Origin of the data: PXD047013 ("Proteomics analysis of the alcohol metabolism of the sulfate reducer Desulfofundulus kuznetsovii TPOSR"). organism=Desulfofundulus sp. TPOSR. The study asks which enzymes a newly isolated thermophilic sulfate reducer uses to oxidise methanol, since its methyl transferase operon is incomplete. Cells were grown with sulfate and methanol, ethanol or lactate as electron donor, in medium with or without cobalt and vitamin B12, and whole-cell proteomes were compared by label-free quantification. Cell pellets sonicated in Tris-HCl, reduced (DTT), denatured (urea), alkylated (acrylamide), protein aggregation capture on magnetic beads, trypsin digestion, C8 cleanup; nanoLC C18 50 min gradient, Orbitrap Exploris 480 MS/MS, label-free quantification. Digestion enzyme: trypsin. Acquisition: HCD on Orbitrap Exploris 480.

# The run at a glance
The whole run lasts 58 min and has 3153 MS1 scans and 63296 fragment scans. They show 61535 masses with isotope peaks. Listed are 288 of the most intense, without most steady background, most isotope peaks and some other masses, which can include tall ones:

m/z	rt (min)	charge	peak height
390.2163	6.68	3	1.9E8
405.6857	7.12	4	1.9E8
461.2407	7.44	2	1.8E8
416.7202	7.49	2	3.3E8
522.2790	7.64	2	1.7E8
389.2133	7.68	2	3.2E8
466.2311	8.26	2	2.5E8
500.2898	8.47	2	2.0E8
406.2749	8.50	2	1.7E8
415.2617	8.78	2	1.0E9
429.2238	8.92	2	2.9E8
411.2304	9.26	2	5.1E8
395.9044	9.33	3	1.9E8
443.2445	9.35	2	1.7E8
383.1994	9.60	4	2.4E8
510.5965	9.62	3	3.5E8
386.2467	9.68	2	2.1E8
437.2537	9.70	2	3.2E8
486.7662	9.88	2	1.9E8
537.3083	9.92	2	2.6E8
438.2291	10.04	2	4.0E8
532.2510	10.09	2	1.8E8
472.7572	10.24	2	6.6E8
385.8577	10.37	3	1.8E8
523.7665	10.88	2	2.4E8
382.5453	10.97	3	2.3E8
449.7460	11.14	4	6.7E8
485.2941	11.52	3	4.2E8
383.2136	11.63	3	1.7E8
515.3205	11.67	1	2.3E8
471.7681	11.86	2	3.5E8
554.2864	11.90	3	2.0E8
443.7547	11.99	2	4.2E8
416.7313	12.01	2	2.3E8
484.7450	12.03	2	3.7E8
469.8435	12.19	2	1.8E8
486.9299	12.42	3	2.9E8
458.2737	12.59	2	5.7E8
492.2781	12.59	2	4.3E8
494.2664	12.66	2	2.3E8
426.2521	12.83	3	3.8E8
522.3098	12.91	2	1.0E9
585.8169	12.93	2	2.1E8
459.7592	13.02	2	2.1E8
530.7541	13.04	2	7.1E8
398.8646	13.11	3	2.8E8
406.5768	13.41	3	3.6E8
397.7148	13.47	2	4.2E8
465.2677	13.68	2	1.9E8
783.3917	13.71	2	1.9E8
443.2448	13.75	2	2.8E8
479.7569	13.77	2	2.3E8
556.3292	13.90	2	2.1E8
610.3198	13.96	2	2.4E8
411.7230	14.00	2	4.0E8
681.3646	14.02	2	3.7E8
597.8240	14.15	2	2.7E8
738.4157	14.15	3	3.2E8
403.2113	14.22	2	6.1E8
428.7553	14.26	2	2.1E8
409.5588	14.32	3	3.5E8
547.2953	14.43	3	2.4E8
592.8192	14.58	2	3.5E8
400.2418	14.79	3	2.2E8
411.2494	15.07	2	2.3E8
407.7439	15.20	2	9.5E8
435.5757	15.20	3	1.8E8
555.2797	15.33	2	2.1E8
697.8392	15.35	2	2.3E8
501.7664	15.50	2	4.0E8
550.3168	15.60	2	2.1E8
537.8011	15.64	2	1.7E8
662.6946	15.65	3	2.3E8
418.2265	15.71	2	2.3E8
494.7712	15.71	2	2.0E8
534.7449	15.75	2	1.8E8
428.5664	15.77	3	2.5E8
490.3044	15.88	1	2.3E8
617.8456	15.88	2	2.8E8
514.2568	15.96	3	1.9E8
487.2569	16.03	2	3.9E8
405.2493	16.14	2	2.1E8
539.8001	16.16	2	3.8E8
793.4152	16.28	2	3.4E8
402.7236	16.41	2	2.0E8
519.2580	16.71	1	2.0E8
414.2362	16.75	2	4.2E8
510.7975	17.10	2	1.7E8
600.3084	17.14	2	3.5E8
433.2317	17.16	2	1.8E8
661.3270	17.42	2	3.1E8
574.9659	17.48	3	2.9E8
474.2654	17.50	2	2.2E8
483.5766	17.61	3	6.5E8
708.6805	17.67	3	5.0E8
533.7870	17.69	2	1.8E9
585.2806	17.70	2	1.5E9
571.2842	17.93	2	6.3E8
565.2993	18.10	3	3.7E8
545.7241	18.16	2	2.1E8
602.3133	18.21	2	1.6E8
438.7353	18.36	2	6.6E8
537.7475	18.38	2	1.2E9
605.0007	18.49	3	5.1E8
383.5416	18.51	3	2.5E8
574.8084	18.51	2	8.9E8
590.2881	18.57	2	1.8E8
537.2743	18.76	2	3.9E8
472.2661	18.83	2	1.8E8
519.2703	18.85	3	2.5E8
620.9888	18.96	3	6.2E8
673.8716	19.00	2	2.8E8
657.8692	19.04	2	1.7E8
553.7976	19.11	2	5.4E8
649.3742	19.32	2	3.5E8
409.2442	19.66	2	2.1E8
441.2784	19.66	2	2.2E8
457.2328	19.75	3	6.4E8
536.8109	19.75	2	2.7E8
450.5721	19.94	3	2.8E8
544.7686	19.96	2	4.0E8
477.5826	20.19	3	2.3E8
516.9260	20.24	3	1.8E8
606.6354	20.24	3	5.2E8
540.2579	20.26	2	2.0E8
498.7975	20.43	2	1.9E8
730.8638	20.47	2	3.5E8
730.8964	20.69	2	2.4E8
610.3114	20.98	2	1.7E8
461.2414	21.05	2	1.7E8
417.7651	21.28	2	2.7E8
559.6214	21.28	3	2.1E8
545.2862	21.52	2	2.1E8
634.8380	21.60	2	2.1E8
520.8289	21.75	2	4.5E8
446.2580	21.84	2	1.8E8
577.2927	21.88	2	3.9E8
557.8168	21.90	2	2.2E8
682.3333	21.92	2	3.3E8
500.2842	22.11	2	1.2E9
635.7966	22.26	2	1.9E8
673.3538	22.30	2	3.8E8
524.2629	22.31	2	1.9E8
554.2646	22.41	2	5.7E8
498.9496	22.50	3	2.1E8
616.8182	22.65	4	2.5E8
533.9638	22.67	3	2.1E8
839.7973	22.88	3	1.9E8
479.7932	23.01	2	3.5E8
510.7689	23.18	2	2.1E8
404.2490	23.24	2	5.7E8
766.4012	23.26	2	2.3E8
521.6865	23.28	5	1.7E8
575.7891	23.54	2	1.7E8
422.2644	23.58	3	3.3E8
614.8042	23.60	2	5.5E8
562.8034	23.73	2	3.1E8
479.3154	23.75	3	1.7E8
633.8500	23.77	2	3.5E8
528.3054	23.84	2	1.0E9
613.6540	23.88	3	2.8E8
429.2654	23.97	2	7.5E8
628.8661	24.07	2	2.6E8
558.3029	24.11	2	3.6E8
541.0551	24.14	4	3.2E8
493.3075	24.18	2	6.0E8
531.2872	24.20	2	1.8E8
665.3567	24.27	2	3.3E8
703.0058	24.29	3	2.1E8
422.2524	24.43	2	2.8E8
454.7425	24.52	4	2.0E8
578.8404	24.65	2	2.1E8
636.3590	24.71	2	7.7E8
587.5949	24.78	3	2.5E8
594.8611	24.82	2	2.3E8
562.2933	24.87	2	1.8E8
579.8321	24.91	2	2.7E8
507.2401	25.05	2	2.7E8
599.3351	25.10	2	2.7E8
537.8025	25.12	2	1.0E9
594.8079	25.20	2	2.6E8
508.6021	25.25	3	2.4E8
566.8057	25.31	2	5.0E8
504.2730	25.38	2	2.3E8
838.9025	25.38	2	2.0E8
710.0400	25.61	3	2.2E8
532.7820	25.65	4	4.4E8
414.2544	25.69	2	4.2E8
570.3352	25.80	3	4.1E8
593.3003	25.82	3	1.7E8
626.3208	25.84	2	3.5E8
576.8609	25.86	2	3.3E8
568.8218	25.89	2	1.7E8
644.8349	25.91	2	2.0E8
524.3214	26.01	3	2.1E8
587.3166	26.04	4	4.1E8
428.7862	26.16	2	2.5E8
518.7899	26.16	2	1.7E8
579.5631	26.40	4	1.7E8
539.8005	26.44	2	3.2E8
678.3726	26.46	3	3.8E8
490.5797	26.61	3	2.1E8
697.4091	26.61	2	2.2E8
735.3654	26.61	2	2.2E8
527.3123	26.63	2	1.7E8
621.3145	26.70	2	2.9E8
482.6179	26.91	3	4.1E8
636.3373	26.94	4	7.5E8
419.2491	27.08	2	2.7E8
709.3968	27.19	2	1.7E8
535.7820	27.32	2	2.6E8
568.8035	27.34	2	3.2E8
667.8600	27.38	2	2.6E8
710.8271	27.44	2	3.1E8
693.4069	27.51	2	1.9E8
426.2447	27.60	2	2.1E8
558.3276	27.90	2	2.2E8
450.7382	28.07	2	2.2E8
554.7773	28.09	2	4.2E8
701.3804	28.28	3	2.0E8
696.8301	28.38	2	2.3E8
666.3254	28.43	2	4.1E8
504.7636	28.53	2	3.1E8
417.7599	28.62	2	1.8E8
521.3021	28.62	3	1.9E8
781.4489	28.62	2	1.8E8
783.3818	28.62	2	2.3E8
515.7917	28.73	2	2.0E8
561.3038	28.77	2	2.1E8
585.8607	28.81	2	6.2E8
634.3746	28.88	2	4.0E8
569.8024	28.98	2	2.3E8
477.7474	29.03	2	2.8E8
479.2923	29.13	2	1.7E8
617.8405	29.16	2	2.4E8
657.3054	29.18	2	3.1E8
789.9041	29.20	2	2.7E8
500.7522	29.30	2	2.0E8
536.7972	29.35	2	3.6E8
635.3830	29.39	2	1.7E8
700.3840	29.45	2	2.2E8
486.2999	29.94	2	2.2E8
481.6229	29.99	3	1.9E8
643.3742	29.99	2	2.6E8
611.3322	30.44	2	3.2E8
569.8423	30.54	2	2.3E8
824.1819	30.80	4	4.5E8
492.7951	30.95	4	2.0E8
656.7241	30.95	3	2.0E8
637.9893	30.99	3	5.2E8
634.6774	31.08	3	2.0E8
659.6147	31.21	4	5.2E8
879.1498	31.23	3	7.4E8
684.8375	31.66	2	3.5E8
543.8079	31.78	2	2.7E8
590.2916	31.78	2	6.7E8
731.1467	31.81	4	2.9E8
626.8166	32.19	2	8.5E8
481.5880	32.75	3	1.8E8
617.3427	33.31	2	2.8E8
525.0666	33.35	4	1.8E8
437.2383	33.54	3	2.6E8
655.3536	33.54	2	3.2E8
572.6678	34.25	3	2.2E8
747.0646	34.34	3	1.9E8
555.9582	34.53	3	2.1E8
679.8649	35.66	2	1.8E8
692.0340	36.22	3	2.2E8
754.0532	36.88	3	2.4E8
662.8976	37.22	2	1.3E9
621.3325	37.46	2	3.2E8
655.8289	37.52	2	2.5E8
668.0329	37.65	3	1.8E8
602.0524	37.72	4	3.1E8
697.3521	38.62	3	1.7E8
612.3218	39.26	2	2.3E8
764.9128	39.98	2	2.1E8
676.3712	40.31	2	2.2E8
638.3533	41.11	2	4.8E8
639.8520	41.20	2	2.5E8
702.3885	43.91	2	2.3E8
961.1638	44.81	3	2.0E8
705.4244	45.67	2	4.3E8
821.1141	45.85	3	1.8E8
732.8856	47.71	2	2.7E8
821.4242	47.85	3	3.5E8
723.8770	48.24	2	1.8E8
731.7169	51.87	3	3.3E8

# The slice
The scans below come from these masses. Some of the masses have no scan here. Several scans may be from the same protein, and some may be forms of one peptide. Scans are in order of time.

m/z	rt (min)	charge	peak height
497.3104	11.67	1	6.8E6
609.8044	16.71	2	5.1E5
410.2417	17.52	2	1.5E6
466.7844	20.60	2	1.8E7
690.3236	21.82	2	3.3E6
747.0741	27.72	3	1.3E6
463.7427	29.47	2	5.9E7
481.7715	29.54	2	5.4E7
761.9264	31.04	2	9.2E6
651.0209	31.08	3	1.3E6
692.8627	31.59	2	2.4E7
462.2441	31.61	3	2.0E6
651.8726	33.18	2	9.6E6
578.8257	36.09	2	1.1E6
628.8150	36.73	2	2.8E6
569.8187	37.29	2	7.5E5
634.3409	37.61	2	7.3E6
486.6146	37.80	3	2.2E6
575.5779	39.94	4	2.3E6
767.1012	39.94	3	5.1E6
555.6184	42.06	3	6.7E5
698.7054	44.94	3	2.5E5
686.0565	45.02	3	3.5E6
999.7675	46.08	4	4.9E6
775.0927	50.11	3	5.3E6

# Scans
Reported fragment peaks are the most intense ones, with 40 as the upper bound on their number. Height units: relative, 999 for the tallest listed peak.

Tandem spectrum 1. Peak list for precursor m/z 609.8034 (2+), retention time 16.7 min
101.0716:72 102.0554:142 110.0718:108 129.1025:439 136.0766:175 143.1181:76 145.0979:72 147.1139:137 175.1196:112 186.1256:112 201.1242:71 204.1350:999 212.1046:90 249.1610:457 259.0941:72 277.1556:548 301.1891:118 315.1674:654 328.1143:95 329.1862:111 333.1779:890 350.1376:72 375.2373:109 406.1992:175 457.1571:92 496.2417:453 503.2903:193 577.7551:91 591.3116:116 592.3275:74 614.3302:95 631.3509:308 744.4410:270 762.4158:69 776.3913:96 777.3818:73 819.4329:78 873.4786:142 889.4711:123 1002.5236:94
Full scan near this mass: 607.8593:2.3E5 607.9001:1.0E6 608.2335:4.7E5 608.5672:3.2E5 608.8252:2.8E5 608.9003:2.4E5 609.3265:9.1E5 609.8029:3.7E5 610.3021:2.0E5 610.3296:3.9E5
Putative IDs:
- ESEELQQSLR 0.99
From: S1 RNA binding domain protein (SAMN02745219_01041, A0A1M6DXP1, Desulfofundulus thermosubterraneus)
Annotation: 631.3509 = y5; 744.4410 = y6; 503.2903 = y4; 873.4786 = y7; 102.0554 = a1; 175.1196 = y1; 375.2373 = y3; 614.3302 = y5-NH3; 328.1143 = b3-H2O; 1002.5236 = y8; 457.1571 = b4-H2O; 101.0716 = imm. Q

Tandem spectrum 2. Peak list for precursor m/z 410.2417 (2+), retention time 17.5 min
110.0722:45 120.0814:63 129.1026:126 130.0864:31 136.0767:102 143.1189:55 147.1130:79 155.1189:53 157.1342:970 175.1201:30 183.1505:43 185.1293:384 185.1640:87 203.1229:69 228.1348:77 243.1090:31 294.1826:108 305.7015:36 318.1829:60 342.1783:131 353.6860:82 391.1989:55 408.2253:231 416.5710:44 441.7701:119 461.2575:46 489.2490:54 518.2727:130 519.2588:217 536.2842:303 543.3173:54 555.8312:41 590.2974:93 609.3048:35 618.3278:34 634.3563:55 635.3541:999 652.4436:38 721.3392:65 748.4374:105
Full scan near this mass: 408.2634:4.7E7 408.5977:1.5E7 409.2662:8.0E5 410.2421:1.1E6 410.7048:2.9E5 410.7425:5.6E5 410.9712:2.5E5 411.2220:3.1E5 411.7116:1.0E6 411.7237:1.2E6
Putative IDs:
- ALVQNFK 0.99
From: Uncharacterized protein (SAMN02745219_02482, A0A1M6J164, Desulfofundulus thermosubterraneus)
Annotation: 635.3541 = y5; 157.1342 = a2; 185.1293 = b2; 536.2842 = y4; 408.2253 = y3; 519.2588 = y4-NH3; 342.1783 = internal VQN; 518.2727 = y4-H2O; 129.1026 = y1-H2O; 294.1826 = y2; 748.4374 = y6; 147.1130 = y1; 228.1348 = internal VQ; 120.0814 = imm. F; 318.1829 = y5 2+; 391.1989 = y3-NH3; 489.2490 = internal VQNF; 618.3278 = y5-NH3; 130.0864 = y1-NH3; 243.1090 = internal QN

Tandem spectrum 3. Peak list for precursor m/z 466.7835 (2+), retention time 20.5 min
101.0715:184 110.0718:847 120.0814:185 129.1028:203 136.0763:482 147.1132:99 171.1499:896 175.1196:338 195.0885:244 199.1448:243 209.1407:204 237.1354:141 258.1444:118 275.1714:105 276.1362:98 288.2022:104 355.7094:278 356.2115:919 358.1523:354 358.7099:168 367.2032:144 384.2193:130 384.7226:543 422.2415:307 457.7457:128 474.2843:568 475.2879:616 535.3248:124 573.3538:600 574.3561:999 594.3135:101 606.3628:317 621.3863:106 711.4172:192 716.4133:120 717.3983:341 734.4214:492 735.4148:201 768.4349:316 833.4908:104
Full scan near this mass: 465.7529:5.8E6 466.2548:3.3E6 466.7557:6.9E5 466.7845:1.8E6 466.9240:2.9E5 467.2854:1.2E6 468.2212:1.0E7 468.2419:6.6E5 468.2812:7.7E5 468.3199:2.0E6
Putative IDs:
- VVQAIFQK 0.99
From: Methionine--tRNA ligase (metG, A0A1M6HVC8, Desulfofundulus thermosubterraneus)
Annotation: 171.1499 = a2; 734.4214 = y6; 717.3983 = y6-NH3; 606.3628 = y5; 768.4349 = b7-H2O; 422.2415 = y3; 199.1448 = b2; 129.1028 = y1-H2O; 120.0814 = imm. F; 101.0715 = imm. Q; 535.3248 = y4; 258.1444 = y2-NH3; 275.1714 = y2; 833.4908 = y7; 147.1132 = y1

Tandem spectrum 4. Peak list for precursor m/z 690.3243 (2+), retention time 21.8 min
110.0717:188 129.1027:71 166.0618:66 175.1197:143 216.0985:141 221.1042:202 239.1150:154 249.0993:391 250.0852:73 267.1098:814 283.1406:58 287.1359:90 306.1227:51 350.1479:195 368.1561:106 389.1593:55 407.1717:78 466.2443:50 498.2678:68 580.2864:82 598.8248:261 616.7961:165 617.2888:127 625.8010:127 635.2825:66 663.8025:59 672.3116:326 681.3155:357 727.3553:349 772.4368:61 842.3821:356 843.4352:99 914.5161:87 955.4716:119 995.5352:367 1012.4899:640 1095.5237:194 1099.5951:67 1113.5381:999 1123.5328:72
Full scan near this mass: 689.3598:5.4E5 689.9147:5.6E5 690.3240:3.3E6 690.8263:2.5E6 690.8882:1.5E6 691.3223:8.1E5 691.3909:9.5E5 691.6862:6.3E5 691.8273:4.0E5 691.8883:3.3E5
Putative IDs:
- EHTGLDFNQYR 0.99
From: Lysine--tRNA ligase (lysS, A0A1M6JXT7, Desulfofundulus thermosubterraneus)
Annotation: 1113.5381 = y9; 267.1098 = b2; 1012.4899 = y8; 249.0993 = b2-H2O; 681.3155 = prec-H2O 2+; 842.3821 = y6; 727.3553 = y5; 350.1479 = b3-H2O; 1095.5237 = y9-H2O; 110.0717 = imm. H; 616.7961 = y10-H2O 2+; 239.1150 = a2; 175.1197 = y1; 625.8010 = y10 2+; 617.2888 = y10-NH3 2+; 955.4716 = y7; 368.1561 = b3; 580.2864 = y4; 407.1717 = b4-H2O; 635.2825 = b6-H2O; 466.2443 = y3

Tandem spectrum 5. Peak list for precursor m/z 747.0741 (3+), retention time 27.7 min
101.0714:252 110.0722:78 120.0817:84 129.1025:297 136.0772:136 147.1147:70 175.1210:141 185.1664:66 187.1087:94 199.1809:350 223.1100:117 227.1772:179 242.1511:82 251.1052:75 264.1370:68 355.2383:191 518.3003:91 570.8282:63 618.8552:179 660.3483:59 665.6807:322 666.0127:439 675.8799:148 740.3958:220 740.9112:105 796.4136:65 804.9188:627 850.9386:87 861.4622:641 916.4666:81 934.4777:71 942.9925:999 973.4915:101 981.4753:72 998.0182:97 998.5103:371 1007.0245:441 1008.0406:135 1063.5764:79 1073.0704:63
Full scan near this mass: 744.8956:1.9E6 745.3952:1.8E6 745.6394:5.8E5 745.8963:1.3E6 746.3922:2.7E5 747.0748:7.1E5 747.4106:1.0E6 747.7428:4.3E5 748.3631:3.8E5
Putative IDs:
- LLQYIEENPHFIQPVSRR 0.99
From: Methionine--tRNA ligase (metG, A0A1M6HVC8, Desulfofundulus thermosubterraneus)
Annotation: 942.9925 = y15 2+; 861.4622 = y14 2+; 804.9188 = y13 2+; 1007.0245 = y16 2+; 998.5103 = y16-NH3 2+; 199.1809 = a2; 101.0714 = imm. Q; 740.3958 = y12 2+; 355.2383 = b3; 227.1772 = b2; 618.8552 = y10 2+; 675.8799 = y11 2+; 175.1210 = y1; 136.0772 = imm. Y; 998.0182 = y16-H2O 2+; 187.1087 = internal VS; 518.3003 = b4; 120.0817 = imm. F; 242.1511 = internal LQ; 1063.5764 = y17 2+; 110.0722 = imm. H; 934.4777 = y15-NH3 2+; 796.4136 = y13-NH3 2+

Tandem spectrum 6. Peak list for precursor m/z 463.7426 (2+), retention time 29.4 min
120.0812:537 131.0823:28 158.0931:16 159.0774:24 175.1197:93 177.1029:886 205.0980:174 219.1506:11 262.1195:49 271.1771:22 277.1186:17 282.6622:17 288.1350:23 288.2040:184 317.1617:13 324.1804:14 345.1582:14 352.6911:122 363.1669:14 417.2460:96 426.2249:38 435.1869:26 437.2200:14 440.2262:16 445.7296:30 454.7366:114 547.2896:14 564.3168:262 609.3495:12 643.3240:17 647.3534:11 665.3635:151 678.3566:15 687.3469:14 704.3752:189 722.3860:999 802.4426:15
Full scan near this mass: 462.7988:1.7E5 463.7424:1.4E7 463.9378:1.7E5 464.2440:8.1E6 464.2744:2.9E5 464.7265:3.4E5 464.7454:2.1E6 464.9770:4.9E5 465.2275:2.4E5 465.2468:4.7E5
Putative IDs:
- GFGTFEIR 0.99
From: DNA-binding protein HU-beta (SAMN02745219_01013, A0A1M6DV52, Desulfofundulus thermosubterraneus)
Annotation: 722.3860 = y6; 177.1029 = a2; 120.0812 = imm. F; 564.3168 = y4; 704.3752 = y6-H2O; 288.2040 = y2; 205.0980 = b2; 665.3635 = y5; 352.6911 = y6-H2O 2+; 454.7366 = prec-H2O 2+; 417.2460 = y3; 175.1197 = y1; 262.1195 = b3; 426.2249 = y7-H2O 2+; 131.0823 = internal GT-CO; 435.1869 = internal GTFE; 159.0774 = internal GT; 271.1771 = y2-NH3; 282.6622 = y4 2+; 277.1186 = internal FE; 158.0931 = y1-NH3; 345.1582 = b4-H2O; 547.2896 = y4-NH3; 363.1669 = b4; 324.1804 = y5-H2O 2+; 647.3534 = y5-H2O

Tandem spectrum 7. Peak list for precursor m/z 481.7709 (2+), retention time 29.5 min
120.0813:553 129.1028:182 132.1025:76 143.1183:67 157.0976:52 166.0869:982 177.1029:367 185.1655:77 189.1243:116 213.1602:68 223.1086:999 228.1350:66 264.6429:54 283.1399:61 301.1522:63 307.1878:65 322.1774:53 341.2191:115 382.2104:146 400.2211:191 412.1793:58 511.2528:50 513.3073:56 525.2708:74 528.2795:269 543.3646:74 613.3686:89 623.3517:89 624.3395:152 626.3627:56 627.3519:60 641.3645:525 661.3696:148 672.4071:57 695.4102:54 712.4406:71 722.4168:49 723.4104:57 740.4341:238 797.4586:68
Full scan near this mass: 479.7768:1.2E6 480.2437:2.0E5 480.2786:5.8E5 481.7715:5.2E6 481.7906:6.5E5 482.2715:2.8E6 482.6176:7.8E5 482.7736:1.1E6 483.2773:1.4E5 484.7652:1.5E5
Putative IDs:
- GDKVQLVGF 0.99
From: DNA-binding protein HU-beta (SAMN02745219_01013, A0A1M6DV52, Desulfofundulus thermosubterraneus)
Annotation: 223.1086 = y2; 166.0869 = y1; 120.0813 = imm. F; 641.3645 = b6; 528.2795 = b5; 740.4341 = b7; 400.2211 = b4; 129.1028 = internal VG-CO; 624.3395 = b6-NH3; 382.2104 = b4-H2O; 341.2191 = internal VQL; 623.3517 = b6-H2O; 613.3686 = a6; 185.1655 = internal LV-CO; 712.4406 = a7; 797.4586 = b8; 213.1602 = internal LV; 228.1350 = internal VQ; 301.1522 = b3; 283.1399 = b3-H2O; 723.4104 = b7-NH3; 264.6429 = b5 2+; 322.1774 = y3; 157.0976 = internal VG; 511.2528 = b5-NH3; 722.4168 = b7-H2O

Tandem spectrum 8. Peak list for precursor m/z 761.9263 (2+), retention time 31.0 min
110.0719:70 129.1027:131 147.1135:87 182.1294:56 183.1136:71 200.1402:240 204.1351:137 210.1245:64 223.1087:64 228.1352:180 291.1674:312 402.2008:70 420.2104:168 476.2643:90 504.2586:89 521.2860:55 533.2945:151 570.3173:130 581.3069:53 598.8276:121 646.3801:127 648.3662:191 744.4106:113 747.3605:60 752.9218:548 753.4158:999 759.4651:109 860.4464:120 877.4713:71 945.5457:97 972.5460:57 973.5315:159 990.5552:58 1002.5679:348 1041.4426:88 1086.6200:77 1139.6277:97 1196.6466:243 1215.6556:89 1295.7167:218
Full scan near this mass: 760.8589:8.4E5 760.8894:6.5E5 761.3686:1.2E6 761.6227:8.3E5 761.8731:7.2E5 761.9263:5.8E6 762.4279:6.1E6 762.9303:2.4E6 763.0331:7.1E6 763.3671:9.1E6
Putative IDs:
- QVVGHGWLLLESGK 0.99
From: Methionine--tRNA ligase (metG, A0A1M6HVC8, Desulfofundulus thermosubterraneus)
Annotation: 753.4158 = prec-NH3 2+; 752.9218 = prec-H2O 2+; 1002.5679 = y9; 291.1674 = y3; 1196.6466 = y11; 200.1402 = a2; 1295.7167 = y12; 648.3662 = y12 2+; 228.1352 = b2; 420.2104 = y4; 973.5315 = b9-NH3; 533.2945 = y5; 204.1351 = y2; 129.1027 = y1-H2O; 570.3173 = y10 2+; 646.3801 = y6; 598.8276 = y11 2+; 860.4464 = b8-NH3; 759.4651 = y7; 1139.6277 = y10; 945.5457 = y8; 1215.6556 = b11-NH3; 504.2586 = b5-NH3; 147.1135 = y1; 1086.6200 = b10-NH3; 877.4713 = b8; 110.0719 = imm. H; 402.2008 = y4-H2O; 210.1245 = b2-H2O; 747.3605 = b7-NH3; 990.5552 = b9; 972.5460 = b9-H2O; 521.2860 = b5

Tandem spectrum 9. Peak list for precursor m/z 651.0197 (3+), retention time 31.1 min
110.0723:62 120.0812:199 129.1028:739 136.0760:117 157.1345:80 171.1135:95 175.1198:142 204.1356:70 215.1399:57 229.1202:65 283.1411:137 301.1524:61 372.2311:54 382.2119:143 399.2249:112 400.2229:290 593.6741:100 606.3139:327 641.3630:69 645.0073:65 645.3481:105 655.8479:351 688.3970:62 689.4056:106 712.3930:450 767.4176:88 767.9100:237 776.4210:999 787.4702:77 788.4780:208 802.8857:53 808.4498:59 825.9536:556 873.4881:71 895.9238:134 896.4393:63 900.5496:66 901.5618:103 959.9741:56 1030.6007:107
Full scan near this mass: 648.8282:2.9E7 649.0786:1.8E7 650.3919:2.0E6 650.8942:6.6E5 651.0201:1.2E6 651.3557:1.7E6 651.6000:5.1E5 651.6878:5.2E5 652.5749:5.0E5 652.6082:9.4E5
Compared with scan 7, the neutral mass is about 988.51 Da heavier. Recurring here: scan 7's b3, b4 and b6.
Putative IDs:
- GDKVQLVGFGTFEIRER 0.90
From: DNA-binding protein HU-beta (SAMN02745219_01013, A0A1M6DV52, Desulfofundulus thermosubterraneus)
Annotation: 776.4210 = y13 2+; 825.9536 = y14 2+; 712.3930 = y12 2+; 655.8479 = y11 2+; 606.3139 = y10 2+; 400.2229 = b4; 767.9100 = y13-NH3 2+; 120.0812 = imm. F; 382.2119 = b4-H2O; 175.1198 = y1; 283.1411 = b3-H2O; 645.3481 = prec-NH3 3+; 593.6741 = y15 3+; 767.4176 = y13-H2O 2+; 641.3630 = b6; 301.1524 = b3
Another precursor seems to contribute: LGVEIVTNAVVGK [z=2] - 171.1135 = b2; 204.1356 = y2; 399.2249 = b4; 688.3970 = y7; 787.4702 = y8; 900.5496 = y9

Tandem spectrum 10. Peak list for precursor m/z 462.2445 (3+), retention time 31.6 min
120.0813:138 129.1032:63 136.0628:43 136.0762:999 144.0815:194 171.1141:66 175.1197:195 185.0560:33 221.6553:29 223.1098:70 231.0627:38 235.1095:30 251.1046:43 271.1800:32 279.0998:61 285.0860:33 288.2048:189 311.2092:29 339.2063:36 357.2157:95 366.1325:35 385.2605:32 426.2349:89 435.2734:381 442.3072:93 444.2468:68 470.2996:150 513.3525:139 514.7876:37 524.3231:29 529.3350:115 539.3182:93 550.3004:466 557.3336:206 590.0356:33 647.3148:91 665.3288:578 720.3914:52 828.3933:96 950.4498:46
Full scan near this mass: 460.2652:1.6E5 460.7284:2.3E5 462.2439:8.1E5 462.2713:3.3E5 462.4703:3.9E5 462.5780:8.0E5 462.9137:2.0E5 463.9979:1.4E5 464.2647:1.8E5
Putative IDs:
- KLDISYDDFIR 0.99
From: Methionine--tRNA ligase (metG, A0A1M6HVC8, Desulfofundulus thermosubterraneus)
Annotation: 136.0762 = imm. Y; 665.3288 = y5; 550.3004 = y4; 435.2734 = y3; 557.3336 = b5; 175.1197 = y1; 288.2048 = y2; 470.2996 = b4; 120.0813 = imm. F; 529.3350 = a5; 828.3933 = y6; 357.2157 = b3; 442.3072 = a4; 539.3182 = b5-H2O; 647.3148 = y5-H2O; 223.1098 = internal SY-CO; 279.0998 = internal YD; 720.3914 = b6; 950.4498 = b8; 251.1046 = internal SY; 231.0627 = internal DD; 339.2063 = b3-H2O; 366.1325 = internal SYD; 271.1800 = y2-NH3

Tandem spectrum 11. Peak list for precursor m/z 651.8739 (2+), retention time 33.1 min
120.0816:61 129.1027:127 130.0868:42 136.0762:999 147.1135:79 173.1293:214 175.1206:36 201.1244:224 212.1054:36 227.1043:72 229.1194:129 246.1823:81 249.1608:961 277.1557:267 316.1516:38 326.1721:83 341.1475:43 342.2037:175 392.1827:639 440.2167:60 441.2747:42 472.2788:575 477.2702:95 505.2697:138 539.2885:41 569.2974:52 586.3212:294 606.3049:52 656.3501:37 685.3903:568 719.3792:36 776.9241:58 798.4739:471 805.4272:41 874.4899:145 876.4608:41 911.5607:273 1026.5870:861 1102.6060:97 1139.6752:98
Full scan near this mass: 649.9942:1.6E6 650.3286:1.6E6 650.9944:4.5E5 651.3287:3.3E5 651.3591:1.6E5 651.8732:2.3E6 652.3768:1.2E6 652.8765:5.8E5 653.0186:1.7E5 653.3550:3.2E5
Putative IDs:
- YLDLIVNPEVK 0.99
From: Lysine--tRNA ligase (lysS, A0A1M6JXT7, Desulfofundulus thermosubterraneus)
Annotation: 136.0762 = imm. Y; 249.1608 = a2; 1026.5870 = y9; 392.1827 = b3; 472.2788 = y4; 685.3903 = y6; 798.4739 = y7; 586.3212 = y5; 911.5607 = y8; 277.1557 = b2; 201.1244 = internal LD-CO; 342.2037 = internal LDL; 505.2697 = b4; 229.1194 = internal LD; 129.1027 = y1-H2O; 1139.6752 = y10; 477.2702 = a4; 326.1721 = internal PEV; 246.1823 = y2; 147.1135 = y1; 227.1043 = internal PE; 440.2167 = internal VNPE; 569.2974 = y5-NH3; 341.1475 = internal NPE; 441.2747 = internal DLIV; 130.0868 = y1-NH3; 212.1054 = internal NP

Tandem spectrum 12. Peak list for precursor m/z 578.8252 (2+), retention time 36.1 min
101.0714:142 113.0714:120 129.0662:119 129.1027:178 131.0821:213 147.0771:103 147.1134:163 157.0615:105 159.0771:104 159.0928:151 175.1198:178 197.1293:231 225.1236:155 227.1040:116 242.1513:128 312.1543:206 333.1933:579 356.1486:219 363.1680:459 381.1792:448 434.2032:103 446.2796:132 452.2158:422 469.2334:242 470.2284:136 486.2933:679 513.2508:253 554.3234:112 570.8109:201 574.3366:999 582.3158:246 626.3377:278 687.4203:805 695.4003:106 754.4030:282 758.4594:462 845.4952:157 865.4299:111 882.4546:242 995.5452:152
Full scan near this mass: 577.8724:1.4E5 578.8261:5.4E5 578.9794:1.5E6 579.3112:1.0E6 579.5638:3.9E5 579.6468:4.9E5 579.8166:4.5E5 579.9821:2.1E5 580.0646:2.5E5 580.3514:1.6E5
Putative IDs:
- [Glu->pyro-Glu]-ELSSALGAIWK 0.75
- something else 0.25
From: Methionine--tRNA ligase (metG, A0A1M6HVC8, Desulfofundulus thermosubterraneus), if the peptide is right
Annotation: 574.3366 = y5; 687.4203 = y6; 333.1933 = y2; 758.4594 = y7; 381.1792 = b4-H2O; 452.2158 = b5-H2O; 197.1293 = a2; 131.0821 = internal SA-CO; 312.1543 = b3; 129.1027 = y1-H2O; 147.1134 = y1; 845.4952 = y8; 225.1236 = b2; 159.0928 = imm. W; 101.0714 = internal GA-CO; 470.2284 = b5; 446.2796 = y3; 242.1513 = internal ALG; 129.0662 = internal GA; 159.0771 = internal SA

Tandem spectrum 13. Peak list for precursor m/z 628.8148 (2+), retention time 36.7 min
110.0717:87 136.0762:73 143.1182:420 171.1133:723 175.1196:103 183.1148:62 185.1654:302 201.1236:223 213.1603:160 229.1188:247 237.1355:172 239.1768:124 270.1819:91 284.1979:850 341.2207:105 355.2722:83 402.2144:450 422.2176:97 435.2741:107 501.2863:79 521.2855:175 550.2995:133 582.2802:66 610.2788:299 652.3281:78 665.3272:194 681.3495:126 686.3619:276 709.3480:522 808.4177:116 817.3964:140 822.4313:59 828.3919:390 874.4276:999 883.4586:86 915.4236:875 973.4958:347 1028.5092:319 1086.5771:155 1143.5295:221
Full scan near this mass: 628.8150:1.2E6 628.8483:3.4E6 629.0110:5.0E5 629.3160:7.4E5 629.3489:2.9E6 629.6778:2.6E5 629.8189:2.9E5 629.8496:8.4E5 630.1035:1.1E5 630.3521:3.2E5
Relative to scan 10, this peptide measures about 128.10 Da lighter. Shared peaks include scan 10's y1, y3, y4, y5 and y6. Moved by the same mass: that scan's b3 to 229.1188 (b2 here).
Putative IDs:
- LDISYDDFIR 0.99
From: Methionine--tRNA ligase (metG, A0A1M6HVC8, Desulfofundulus thermosubterraneus)
Annotation: 915.4236 = y7; 828.3919 = y6; 1028.5092 = y8; 229.1188 = b2; 201.1236 = a2; 1143.5295 = y9; 665.3272 = y5; 550.2995 = y4; 435.2741 = y3; 175.1196 = y1; 136.0762 = imm. Y

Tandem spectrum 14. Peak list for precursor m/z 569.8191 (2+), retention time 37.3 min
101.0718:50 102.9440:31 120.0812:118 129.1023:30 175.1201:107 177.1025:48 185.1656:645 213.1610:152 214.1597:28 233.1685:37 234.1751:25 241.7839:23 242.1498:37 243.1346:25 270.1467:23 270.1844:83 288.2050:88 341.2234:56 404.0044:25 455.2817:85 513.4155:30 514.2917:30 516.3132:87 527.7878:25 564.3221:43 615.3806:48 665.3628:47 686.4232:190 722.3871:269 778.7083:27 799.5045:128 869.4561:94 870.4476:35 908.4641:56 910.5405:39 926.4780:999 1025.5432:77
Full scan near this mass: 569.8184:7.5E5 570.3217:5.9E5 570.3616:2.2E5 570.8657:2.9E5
Against scan 6, the neutral mass is about 212.15 Da heavier. Shared peaks include scan 6's y1, y2, y4 and y5.
Putative IDs:
- LVGFGTFEIR 0.99
From: DNA-binding protein HU-beta (SAMN02745219_01013, A0A1M6DV52, Desulfofundulus thermosubterraneus)
Annotation: 926.4780 = y8; 185.1656 = a2; 722.3871 = b7; 213.1610 = b2; 120.0812 = imm. F; 175.1201 = y1; 869.4561 = y7; 288.2050 = y2; 270.1844 = b3; 1025.5432 = y9; 908.4641 = y8-H2O; 665.3628 = y5; 564.3221 = y4; 243.1346 = internal EI

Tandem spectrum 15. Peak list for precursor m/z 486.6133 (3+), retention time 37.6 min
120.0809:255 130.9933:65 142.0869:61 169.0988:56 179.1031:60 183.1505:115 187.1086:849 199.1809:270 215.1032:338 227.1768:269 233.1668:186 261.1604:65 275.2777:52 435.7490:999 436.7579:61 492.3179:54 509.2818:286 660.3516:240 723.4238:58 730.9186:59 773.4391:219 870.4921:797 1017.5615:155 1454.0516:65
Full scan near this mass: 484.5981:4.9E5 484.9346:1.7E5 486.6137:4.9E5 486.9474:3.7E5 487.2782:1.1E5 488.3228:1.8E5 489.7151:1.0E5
Putative IDs:
- DVILFPLMRPKE 0.99
From: Lysine--tRNA ligase (lysS, A0A1M6JXT7, Desulfofundulus thermosubterraneus)
Annotation: 435.7490 = y7 2+; 187.1086 = y3 2+; 870.4921 = y7; 215.1032 = b2; 509.2818 = y8 2+; 199.1809 = internal IL-CO; 227.1768 = internal IL; 120.0809 = imm. F; 660.3516 = y5; 773.4391 = y6; 233.1668 = internal LF-CO; 1017.5615 = y8; 261.1604 = internal LF

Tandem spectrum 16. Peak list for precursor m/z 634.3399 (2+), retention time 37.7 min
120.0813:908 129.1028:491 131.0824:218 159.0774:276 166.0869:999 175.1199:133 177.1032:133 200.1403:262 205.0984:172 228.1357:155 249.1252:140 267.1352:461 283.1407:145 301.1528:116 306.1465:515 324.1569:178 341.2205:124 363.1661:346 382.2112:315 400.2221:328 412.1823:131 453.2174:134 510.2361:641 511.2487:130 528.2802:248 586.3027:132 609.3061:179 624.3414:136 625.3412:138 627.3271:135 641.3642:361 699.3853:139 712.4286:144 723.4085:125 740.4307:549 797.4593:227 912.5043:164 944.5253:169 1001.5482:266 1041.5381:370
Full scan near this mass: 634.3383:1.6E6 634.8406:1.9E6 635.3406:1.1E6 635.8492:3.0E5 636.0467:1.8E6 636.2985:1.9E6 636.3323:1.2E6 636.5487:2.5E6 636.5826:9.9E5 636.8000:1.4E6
Relative to scan 7, the neutral mass is about 305.14 Da heavier. Shared peaks include that scan's b3, b4, b5, b6, b7, b8 and y1.
Putative IDs:
- GDKVQLVGFGTF 0.99
From: DNA-binding protein HU-beta (SAMN02745219_01013, A0A1M6DV52, Desulfofundulus thermosubterraneus)
Annotation: 166.0869 = y1; 120.0813 = imm. F; 510.2361 = y5-H2O; 740.4307 = b7; 306.1465 = y3-H2O; 267.1352 = y2; 641.3642 = b6; 363.1661 = internal GFGT; 400.2221 = b4; 382.2112 = b4-H2O; 159.0774 = internal GT; 1001.5482 = b10; 200.1403 = internal VQ-CO; 528.2802 = b5; 797.4593 = b8; 131.0824 = internal GT-CO; 609.3061 = y6-H2O; 324.1569 = y3; 205.0984 = internal GF; 944.5253 = b9; 228.1357 = internal VQ; 283.1407 = b3-H2O; 249.1252 = y2-H2O; 625.3412 = prec-H2O 2+; 624.3414 = b6-NH3; 453.2174 = y4-H2O; 177.1032 = internal GF-CO; 511.2487 = b5-NH3; 723.4085 = b7-NH3; 341.2205 = internal VQL; 301.1528 = b3

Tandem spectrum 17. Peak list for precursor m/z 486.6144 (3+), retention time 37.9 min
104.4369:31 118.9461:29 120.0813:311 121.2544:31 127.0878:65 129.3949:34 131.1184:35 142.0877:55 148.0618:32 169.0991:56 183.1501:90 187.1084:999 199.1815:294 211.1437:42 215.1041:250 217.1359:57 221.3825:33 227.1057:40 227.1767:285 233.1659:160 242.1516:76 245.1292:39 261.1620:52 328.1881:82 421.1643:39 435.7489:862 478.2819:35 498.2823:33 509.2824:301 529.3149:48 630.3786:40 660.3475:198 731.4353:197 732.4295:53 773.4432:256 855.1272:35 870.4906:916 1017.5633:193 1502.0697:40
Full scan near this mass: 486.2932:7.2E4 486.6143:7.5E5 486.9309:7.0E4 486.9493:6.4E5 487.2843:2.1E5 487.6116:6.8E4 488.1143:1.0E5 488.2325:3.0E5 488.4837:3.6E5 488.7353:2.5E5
Same precursor as scan 15 and at about the same time. Shared peaks include scan 15's b2, y3 2+, y5, y6, y7, y7 2+, y8 and y8 2+.
Putative IDs:
- DVILFPLMRPKE 0.99
From: Lysine--tRNA ligase (lysS, A0A1M6JXT7, Desulfofundulus thermosubterraneus)
Annotation: 187.1084 = y3 2+; 870.4906 = y7; 435.7489 = y7 2+; 120.0813 = imm. F; 509.2824 = y8 2+; 199.1815 = internal IL-CO; 227.1767 = internal IL; 773.4432 = y6; 215.1041 = b2; 660.3475 = y5; 1017.5633 = y8; 233.1659 = internal LF-CO; 183.1501 = internal PL-CO; 328.1881 = b3; 217.1359 = internal FP-CO; 261.1620 = internal LF; 529.3149 = y4; 211.1437 = internal PL; 245.1292 = internal FP; 148.0618 = y1

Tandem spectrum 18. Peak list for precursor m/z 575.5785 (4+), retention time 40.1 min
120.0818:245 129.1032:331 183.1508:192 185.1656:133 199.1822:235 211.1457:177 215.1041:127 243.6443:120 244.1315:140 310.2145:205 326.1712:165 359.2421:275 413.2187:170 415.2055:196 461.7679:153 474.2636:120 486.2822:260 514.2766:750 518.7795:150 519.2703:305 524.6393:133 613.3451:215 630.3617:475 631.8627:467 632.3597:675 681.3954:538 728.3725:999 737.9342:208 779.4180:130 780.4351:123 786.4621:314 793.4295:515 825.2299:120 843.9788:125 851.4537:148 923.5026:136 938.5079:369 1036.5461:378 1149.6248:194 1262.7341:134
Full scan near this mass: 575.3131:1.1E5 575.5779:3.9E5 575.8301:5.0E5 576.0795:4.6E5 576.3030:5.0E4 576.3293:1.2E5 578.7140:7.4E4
Putative IDs:
- SRGNVVDPLVLIDKYGVDAIR 0.99
From: a variant or close relative of Methionine--tRNA ligase (metG, A0A1M6HVC8, Desulfofundulus thermosubterraneus)
Annotation: 728.3725 = b7; 514.2766 = b5; 632.3597 = y11 2+ isotope; 681.3954 = y12 2+; 793.4295 = y7; 630.3617 = y6; 631.8627 = y11 2+; 1036.5461 = y9; 938.5079 = b9; 786.4621 = y14 2+; 359.2421 = y3; 486.2822 = a5; 613.3451 = b6; 737.9342 = y13 2+; 310.2145 = internal PLV; 415.2055 = b4; 1149.6248 = y10; 183.1508 = internal PL-CO; 211.1457 = internal PL; 413.2187 = b8 2+; 326.1712 = internal DPL; 518.7795 = y9 2+; 244.1315 = internal DK; 1262.7341 = y11; 524.6393 = y14 3+; 215.1041 = internal VD; 843.9788 = y15 2+; 474.2636 = y4

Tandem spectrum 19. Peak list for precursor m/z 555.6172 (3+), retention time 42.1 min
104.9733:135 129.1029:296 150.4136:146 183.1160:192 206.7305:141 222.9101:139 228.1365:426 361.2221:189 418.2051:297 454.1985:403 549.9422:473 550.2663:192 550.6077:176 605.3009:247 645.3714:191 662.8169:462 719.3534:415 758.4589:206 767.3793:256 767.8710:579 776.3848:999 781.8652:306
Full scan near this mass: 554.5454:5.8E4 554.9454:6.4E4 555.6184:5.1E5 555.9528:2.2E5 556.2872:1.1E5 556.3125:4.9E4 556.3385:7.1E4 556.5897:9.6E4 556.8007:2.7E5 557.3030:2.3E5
Putative IDs:
- INIDLANDLGNLVSR with a calcium ion in place of two protons (+37.947 Da) (unlocalised) 0.90
From: Methionine--tRNA ligase (metG, A0A1M6HVC8, Desulfofundulus thermosubterraneus)
Annotation: 776.3848 = y14 2+; 767.8710 = y14-NH3 2+; 549.9422 = prec-NH3 3+; 662.8169 = y12 2+; 228.1365 = b2; 719.3534 = y13 2+; 767.3793 = y14-H2O 2+; 605.3009 = y11 2+; 758.4589 = y7; 645.3714 = y6; 361.2221 = y3

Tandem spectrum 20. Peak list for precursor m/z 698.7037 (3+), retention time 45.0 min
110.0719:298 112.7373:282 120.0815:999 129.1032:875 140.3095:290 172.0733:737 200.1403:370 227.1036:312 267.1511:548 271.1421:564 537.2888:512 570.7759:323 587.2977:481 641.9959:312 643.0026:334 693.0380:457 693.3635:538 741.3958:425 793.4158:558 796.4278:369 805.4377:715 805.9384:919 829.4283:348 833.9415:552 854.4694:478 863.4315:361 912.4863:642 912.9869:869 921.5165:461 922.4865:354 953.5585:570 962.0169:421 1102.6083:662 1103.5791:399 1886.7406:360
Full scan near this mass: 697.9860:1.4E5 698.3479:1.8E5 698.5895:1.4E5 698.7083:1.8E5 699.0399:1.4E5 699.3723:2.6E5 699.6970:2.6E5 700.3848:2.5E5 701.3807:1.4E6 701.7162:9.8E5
Putative IDs:
- GNVVDPLVLIDKYGVDAIR + a calcium ion in place of two protons (+37.947 Da) (site open) 0.40
- something else 0.60
From: Methionine--tRNA ligase (metG, A0A1M6HVC8, Desulfofundulus thermosubterraneus), if the peptide is right
Annotation: 805.9384 = y14 2+ isotope; 912.9869 = y16 2+ isotope; 172.0733 = b2; 805.4377 = y14 2+; 912.4863 = y16 2+; 271.1421 = b3; 793.4158 = y7; 921.5165 = y8; 693.0380 = prec-NH3 3+; 962.0169 = y17 2+; 796.4278 = y14-H2O 2+

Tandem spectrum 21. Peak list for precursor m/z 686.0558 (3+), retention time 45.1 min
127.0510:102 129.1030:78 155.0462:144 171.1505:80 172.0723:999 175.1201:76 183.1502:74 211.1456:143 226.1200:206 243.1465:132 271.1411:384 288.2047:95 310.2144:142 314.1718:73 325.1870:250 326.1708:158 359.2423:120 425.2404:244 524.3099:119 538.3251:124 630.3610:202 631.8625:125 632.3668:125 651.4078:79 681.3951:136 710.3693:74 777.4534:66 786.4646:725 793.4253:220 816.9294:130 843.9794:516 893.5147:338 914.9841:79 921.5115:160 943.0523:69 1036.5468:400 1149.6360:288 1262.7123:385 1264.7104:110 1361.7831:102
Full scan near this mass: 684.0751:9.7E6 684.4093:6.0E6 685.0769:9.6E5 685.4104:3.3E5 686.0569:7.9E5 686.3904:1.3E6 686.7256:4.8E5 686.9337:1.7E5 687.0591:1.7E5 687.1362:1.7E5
Against scan 18, the neutral mass is about 243.14 Da lighter. Shared peaks include that scan's y7, y9, y10, y11, y11 2+, y12 2+, y14 2+ and y15 2+. Shifted by that mass: that scan's b4 to 172.0723 (b2 here), b5 to 271.1411 (b3 here).
Putative IDs:
- GNVVDPLVLIDKYGVDAIR 0.99
From: Methionine--tRNA ligase (metG, A0A1M6HVC8, Desulfofundulus thermosubterraneus)
Annotation: 172.0723 = b2; 786.4646 = y14 2+; 843.9794 = y15 2+; 1036.5468 = y9; 1262.7123 = y11; 271.1411 = b3; 893.5147 = y16 2+; 1149.6360 = y10; 425.2404 = internal VDPL; 793.4253 = y7; 630.3610 = y6; 921.5115 = y8; 326.1708 = internal DPL; 155.0462 = b2-NH3; 211.1456 = internal PL; 310.2144 = internal PLV; 681.3951 = y12 2+; 243.1465 = a3; 632.3668 = b12 2+; 631.8625 = y11 2+; 359.2423 = y3; 1361.7831 = y12; 288.2047 = y2; 651.4078 = internal PLVLID; 175.1201 = y1; 183.1502 = internal PL-CO; 314.1718 = internal VVD; 943.0523 = y17 2+; 777.4534 = y14-H2O 2+

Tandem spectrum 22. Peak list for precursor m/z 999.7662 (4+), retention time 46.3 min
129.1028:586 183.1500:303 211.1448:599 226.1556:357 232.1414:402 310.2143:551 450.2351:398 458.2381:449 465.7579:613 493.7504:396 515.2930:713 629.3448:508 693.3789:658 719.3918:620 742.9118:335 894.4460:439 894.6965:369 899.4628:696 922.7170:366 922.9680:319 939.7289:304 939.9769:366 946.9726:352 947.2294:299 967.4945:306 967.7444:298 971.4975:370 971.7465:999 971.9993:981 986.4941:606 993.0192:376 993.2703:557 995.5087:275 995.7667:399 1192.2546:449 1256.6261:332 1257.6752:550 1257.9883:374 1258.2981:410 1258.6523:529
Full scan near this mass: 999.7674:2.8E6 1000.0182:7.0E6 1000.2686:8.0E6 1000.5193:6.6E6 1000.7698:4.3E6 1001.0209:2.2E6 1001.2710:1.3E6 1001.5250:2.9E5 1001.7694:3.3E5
Putative IDs:
- YSGGVLPQPGSVEGVDRELIELAEQTPAAVEELIDRR selected as M+3 0.15
- YSGGVLPQ[Deamidated]PGSVEGVDRELIELAEQTPAAVEELIDRR selected as M+2 0.15
- YSGGVLPQPGSVEGVDRELIELAEQ[Deamidated]TPAAVEELIDRR selected as M+2 0.15
- something else 0.55
From: Methionine--tRNA ligase (metG, A0A1M6HVC8, Desulfofundulus thermosubterraneus), if the peptide is right
Annotation (best match): 515.2930 = y8 2+; 899.4628 = b9; 465.7579 = y7 2+

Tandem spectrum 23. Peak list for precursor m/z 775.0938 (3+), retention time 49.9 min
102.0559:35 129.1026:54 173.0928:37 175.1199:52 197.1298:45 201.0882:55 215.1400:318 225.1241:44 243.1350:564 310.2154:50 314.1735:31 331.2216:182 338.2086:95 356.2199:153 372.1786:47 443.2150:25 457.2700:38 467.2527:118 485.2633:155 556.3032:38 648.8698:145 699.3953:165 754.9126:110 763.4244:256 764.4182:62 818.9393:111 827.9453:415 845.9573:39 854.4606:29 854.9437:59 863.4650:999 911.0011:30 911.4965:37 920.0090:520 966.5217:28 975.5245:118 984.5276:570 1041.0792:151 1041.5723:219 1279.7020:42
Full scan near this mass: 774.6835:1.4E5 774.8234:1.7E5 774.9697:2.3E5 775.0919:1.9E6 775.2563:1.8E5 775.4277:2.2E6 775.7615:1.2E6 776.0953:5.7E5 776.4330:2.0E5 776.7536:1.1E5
Putative IDs:
- ELIELAEQTPAAVE[Methyl]ELID[Methyl]RR 0.35
- ELIELAEQTPAAVEE[Methyl]LID[Methyl]RR 0.35
- ELIELAEQTPAAVE[Methyl]E[Methyl]LIDRR 0.15
- something else 0.15
From: Methionine--tRNA ligase (metG, A0A1M6HVC8, Desulfofundulus thermosubterraneus)
Annotation (best match): 863.4650 = y15 2+; 984.5276 = y17 2+; 243.1350 = b2; 920.0090 = y16 2+; 827.9453 = y14 2+; 215.1400 = a2; 763.4244 = y13 2+; 1041.5723 = y18 2+ isotope; 331.2216 = y2; 699.3953 = y12 2+; 485.2633 = b4; 356.2199 = b3; 1041.0792 = y18 2+; 648.8698 = y11 2+; 975.5245 = y17-H2O 2+; 467.2527 = b4-H2O; 818.9393 = y14-H2O 2+; 754.9126 = y13-NH3 2+; 338.2086 = b3-H2O; 854.9437 = y15-NH3 2+; 201.0882 = internal AE; 175.1199 = y1; 372.1786 = internal VE[Methyl]E; 225.1241 = b2-H2O; 1279.7020 = y11-NH3; 457.2700 = a4; 911.4965 = y16-NH3 2+; 173.0928 = internal AE-CO; 102.0559 = a1; 314.1735 = internal ELA; 911.0011 = y16-H2O 2+; 854.4606 = y15-H2O 2+; 443.2150 = internal ELAE

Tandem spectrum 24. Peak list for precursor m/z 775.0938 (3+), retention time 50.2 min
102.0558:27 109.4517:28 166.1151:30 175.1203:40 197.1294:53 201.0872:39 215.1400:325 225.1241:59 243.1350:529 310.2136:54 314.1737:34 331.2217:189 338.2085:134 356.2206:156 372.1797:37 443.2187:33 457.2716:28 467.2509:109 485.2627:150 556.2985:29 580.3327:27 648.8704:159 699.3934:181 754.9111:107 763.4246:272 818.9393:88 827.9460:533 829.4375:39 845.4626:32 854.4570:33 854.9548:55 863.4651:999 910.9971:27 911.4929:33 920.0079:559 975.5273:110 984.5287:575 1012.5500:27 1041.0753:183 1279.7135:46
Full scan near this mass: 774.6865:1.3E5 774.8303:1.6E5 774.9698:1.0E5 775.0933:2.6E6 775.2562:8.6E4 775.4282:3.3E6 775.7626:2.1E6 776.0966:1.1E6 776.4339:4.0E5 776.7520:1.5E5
Putative IDs:
- ELIELAEQTPAAVE[Methyl]ELID[Methyl]RR 0.35
- ELIELAEQTPAAVEE[Methyl]LID[Methyl]RR 0.35
- ELIELAEQTPAAVE[Methyl]E[Methyl]LIDRR 0.15
- something else 0.15
From: Methionine--tRNA ligase (metG, A0A1M6HVC8, Desulfofundulus thermosubterraneus)
Annotation (best match): 863.4651 = y15 2+; 984.5287 = y17 2+; 920.0079 = y16 2+; 827.9460 = y14 2+; 243.1350 = b2; 215.1400 = a2; 763.4246 = y13 2+; 331.2217 = y2; 1041.0753 = y18 2+; 699.3934 = y12 2+; 648.8704 = y11 2+; 356.2206 = b3; 485.2627 = b4; 338.2085 = b3-H2O; 975.5273 = y17-H2O 2+; 467.2509 = b4-H2O; 754.9111 = y13-NH3 2+; 818.9393 = y14-H2O 2+; 225.1241 = b2-H2O; 854.9548 = y15-NH3 2+; 1279.7135 = y11-NH3; 175.1203 = y1; 201.0872 = internal AE; 372.1797 = internal VE[Methyl]E; 314.1737 = internal ELA; 854.4570 = y15-H2O 2+; 911.4929 = y16-NH3 2+; 443.2187 = internal ELAE; 166.1151 = y2 2+; 457.2716 = a4; 102.0558 = a1; 580.3327 = b5-H2O; 910.9971 = y16-H2O 2+

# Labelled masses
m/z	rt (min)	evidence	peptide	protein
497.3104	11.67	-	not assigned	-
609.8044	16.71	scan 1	ESEELQQSLR	S1 RNA binding domain protein (A0A1M6DXP1)
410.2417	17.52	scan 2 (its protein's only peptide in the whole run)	ALVQNFK	Uncharacterized protein (A0A1M6J164) (rests on one peptide)
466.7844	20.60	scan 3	VVQAIFQK	metG
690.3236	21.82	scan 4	EHTGLDFNQYR	lysS
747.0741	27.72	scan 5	LLQYIEENPHFIQPVSRR	metG
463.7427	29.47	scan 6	GFGTFEIR	DNA-binding protein HU-beta (A0A1M6DV52)
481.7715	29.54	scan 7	GDKVQLVGF	DNA-binding protein HU-beta (A0A1M6DV52)
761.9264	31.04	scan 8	QVVGHGWLLLESGK	metG
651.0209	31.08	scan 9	GDKVQLVGFGTFEIRER	DNA-binding protein HU-beta (A0A1M6DV52)
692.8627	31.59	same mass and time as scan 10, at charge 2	KLDISYDDFIR	metG
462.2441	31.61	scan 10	KLDISYDDFIR	metG
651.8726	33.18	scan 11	YLDLIVNPEVK	lysS
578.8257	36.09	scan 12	[Glu->pyro-Glu]-ELSSALGAIWK (uncertain)	metG, if the peptide is right
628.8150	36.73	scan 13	LDISYDDFIR	metG
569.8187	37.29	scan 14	LVGFGTFEIR	DNA-binding protein HU-beta (A0A1M6DV52)
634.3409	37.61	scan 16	GDKVQLVGFGTF	DNA-binding protein HU-beta (A0A1M6DV52)
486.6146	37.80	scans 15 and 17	DVILFPLMRPKE	lysS
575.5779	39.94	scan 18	SRGNVVDPLVLIDKYGVDAIR	a variant or close relative of metG
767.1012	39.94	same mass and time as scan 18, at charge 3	SRGNVVDPLVLIDKYGVDAIR	a variant or close relative of metG
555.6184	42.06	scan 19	INIDLANDLGNLVSR and a calcium ion in place of two protons (+37.947 Da), position not fixed by the fragments	metG
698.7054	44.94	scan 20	GNVVDPLVLIDKYGVDAIR + a calcium ion in place of two protons (+37.947 Da) (site open) (only a guess)	metG, if the peptide is right
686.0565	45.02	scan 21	GNVVDPLVLIDKYGVDAIR	metG
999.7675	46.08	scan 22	YSGGVLPQPGSVEGVDRELIELAEQTPAAVEELIDRR selected as M+3 (only a guess)	metG, if the peptide is right
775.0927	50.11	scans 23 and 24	ELIELAEQTPAAVE[Methyl]ELID[Methyl]RR (site uncertain)	metG

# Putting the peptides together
- Scans 3, 5, 8, 10, 13, 18, 19, 21, 23 and 24: 9 peptides of Methionine--tRNA ligase (metG, A0A1M6HVC8, Desulfofundulus thermosubterraneus) or of its close relatives. Scans 12, 20 and 22 may belong here too.
- Scans 4, 11, 15 and 17: 3 peptides of Lysine--tRNA ligase (lysS, A0A1M6JXT7, Desulfofundulus thermosubterraneus). These scans cover residues 163-173, 327-337 and 486-497 of its 497 residues.
- Scans 6, 7, 9, 14 and 16: 5 peptides of DNA-binding protein HU-beta (SAMN02745219_01013, A0A1M6DV52, Desulfofundulus thermosubterraneus). These scans cover residues 39-55 of its 92 residues.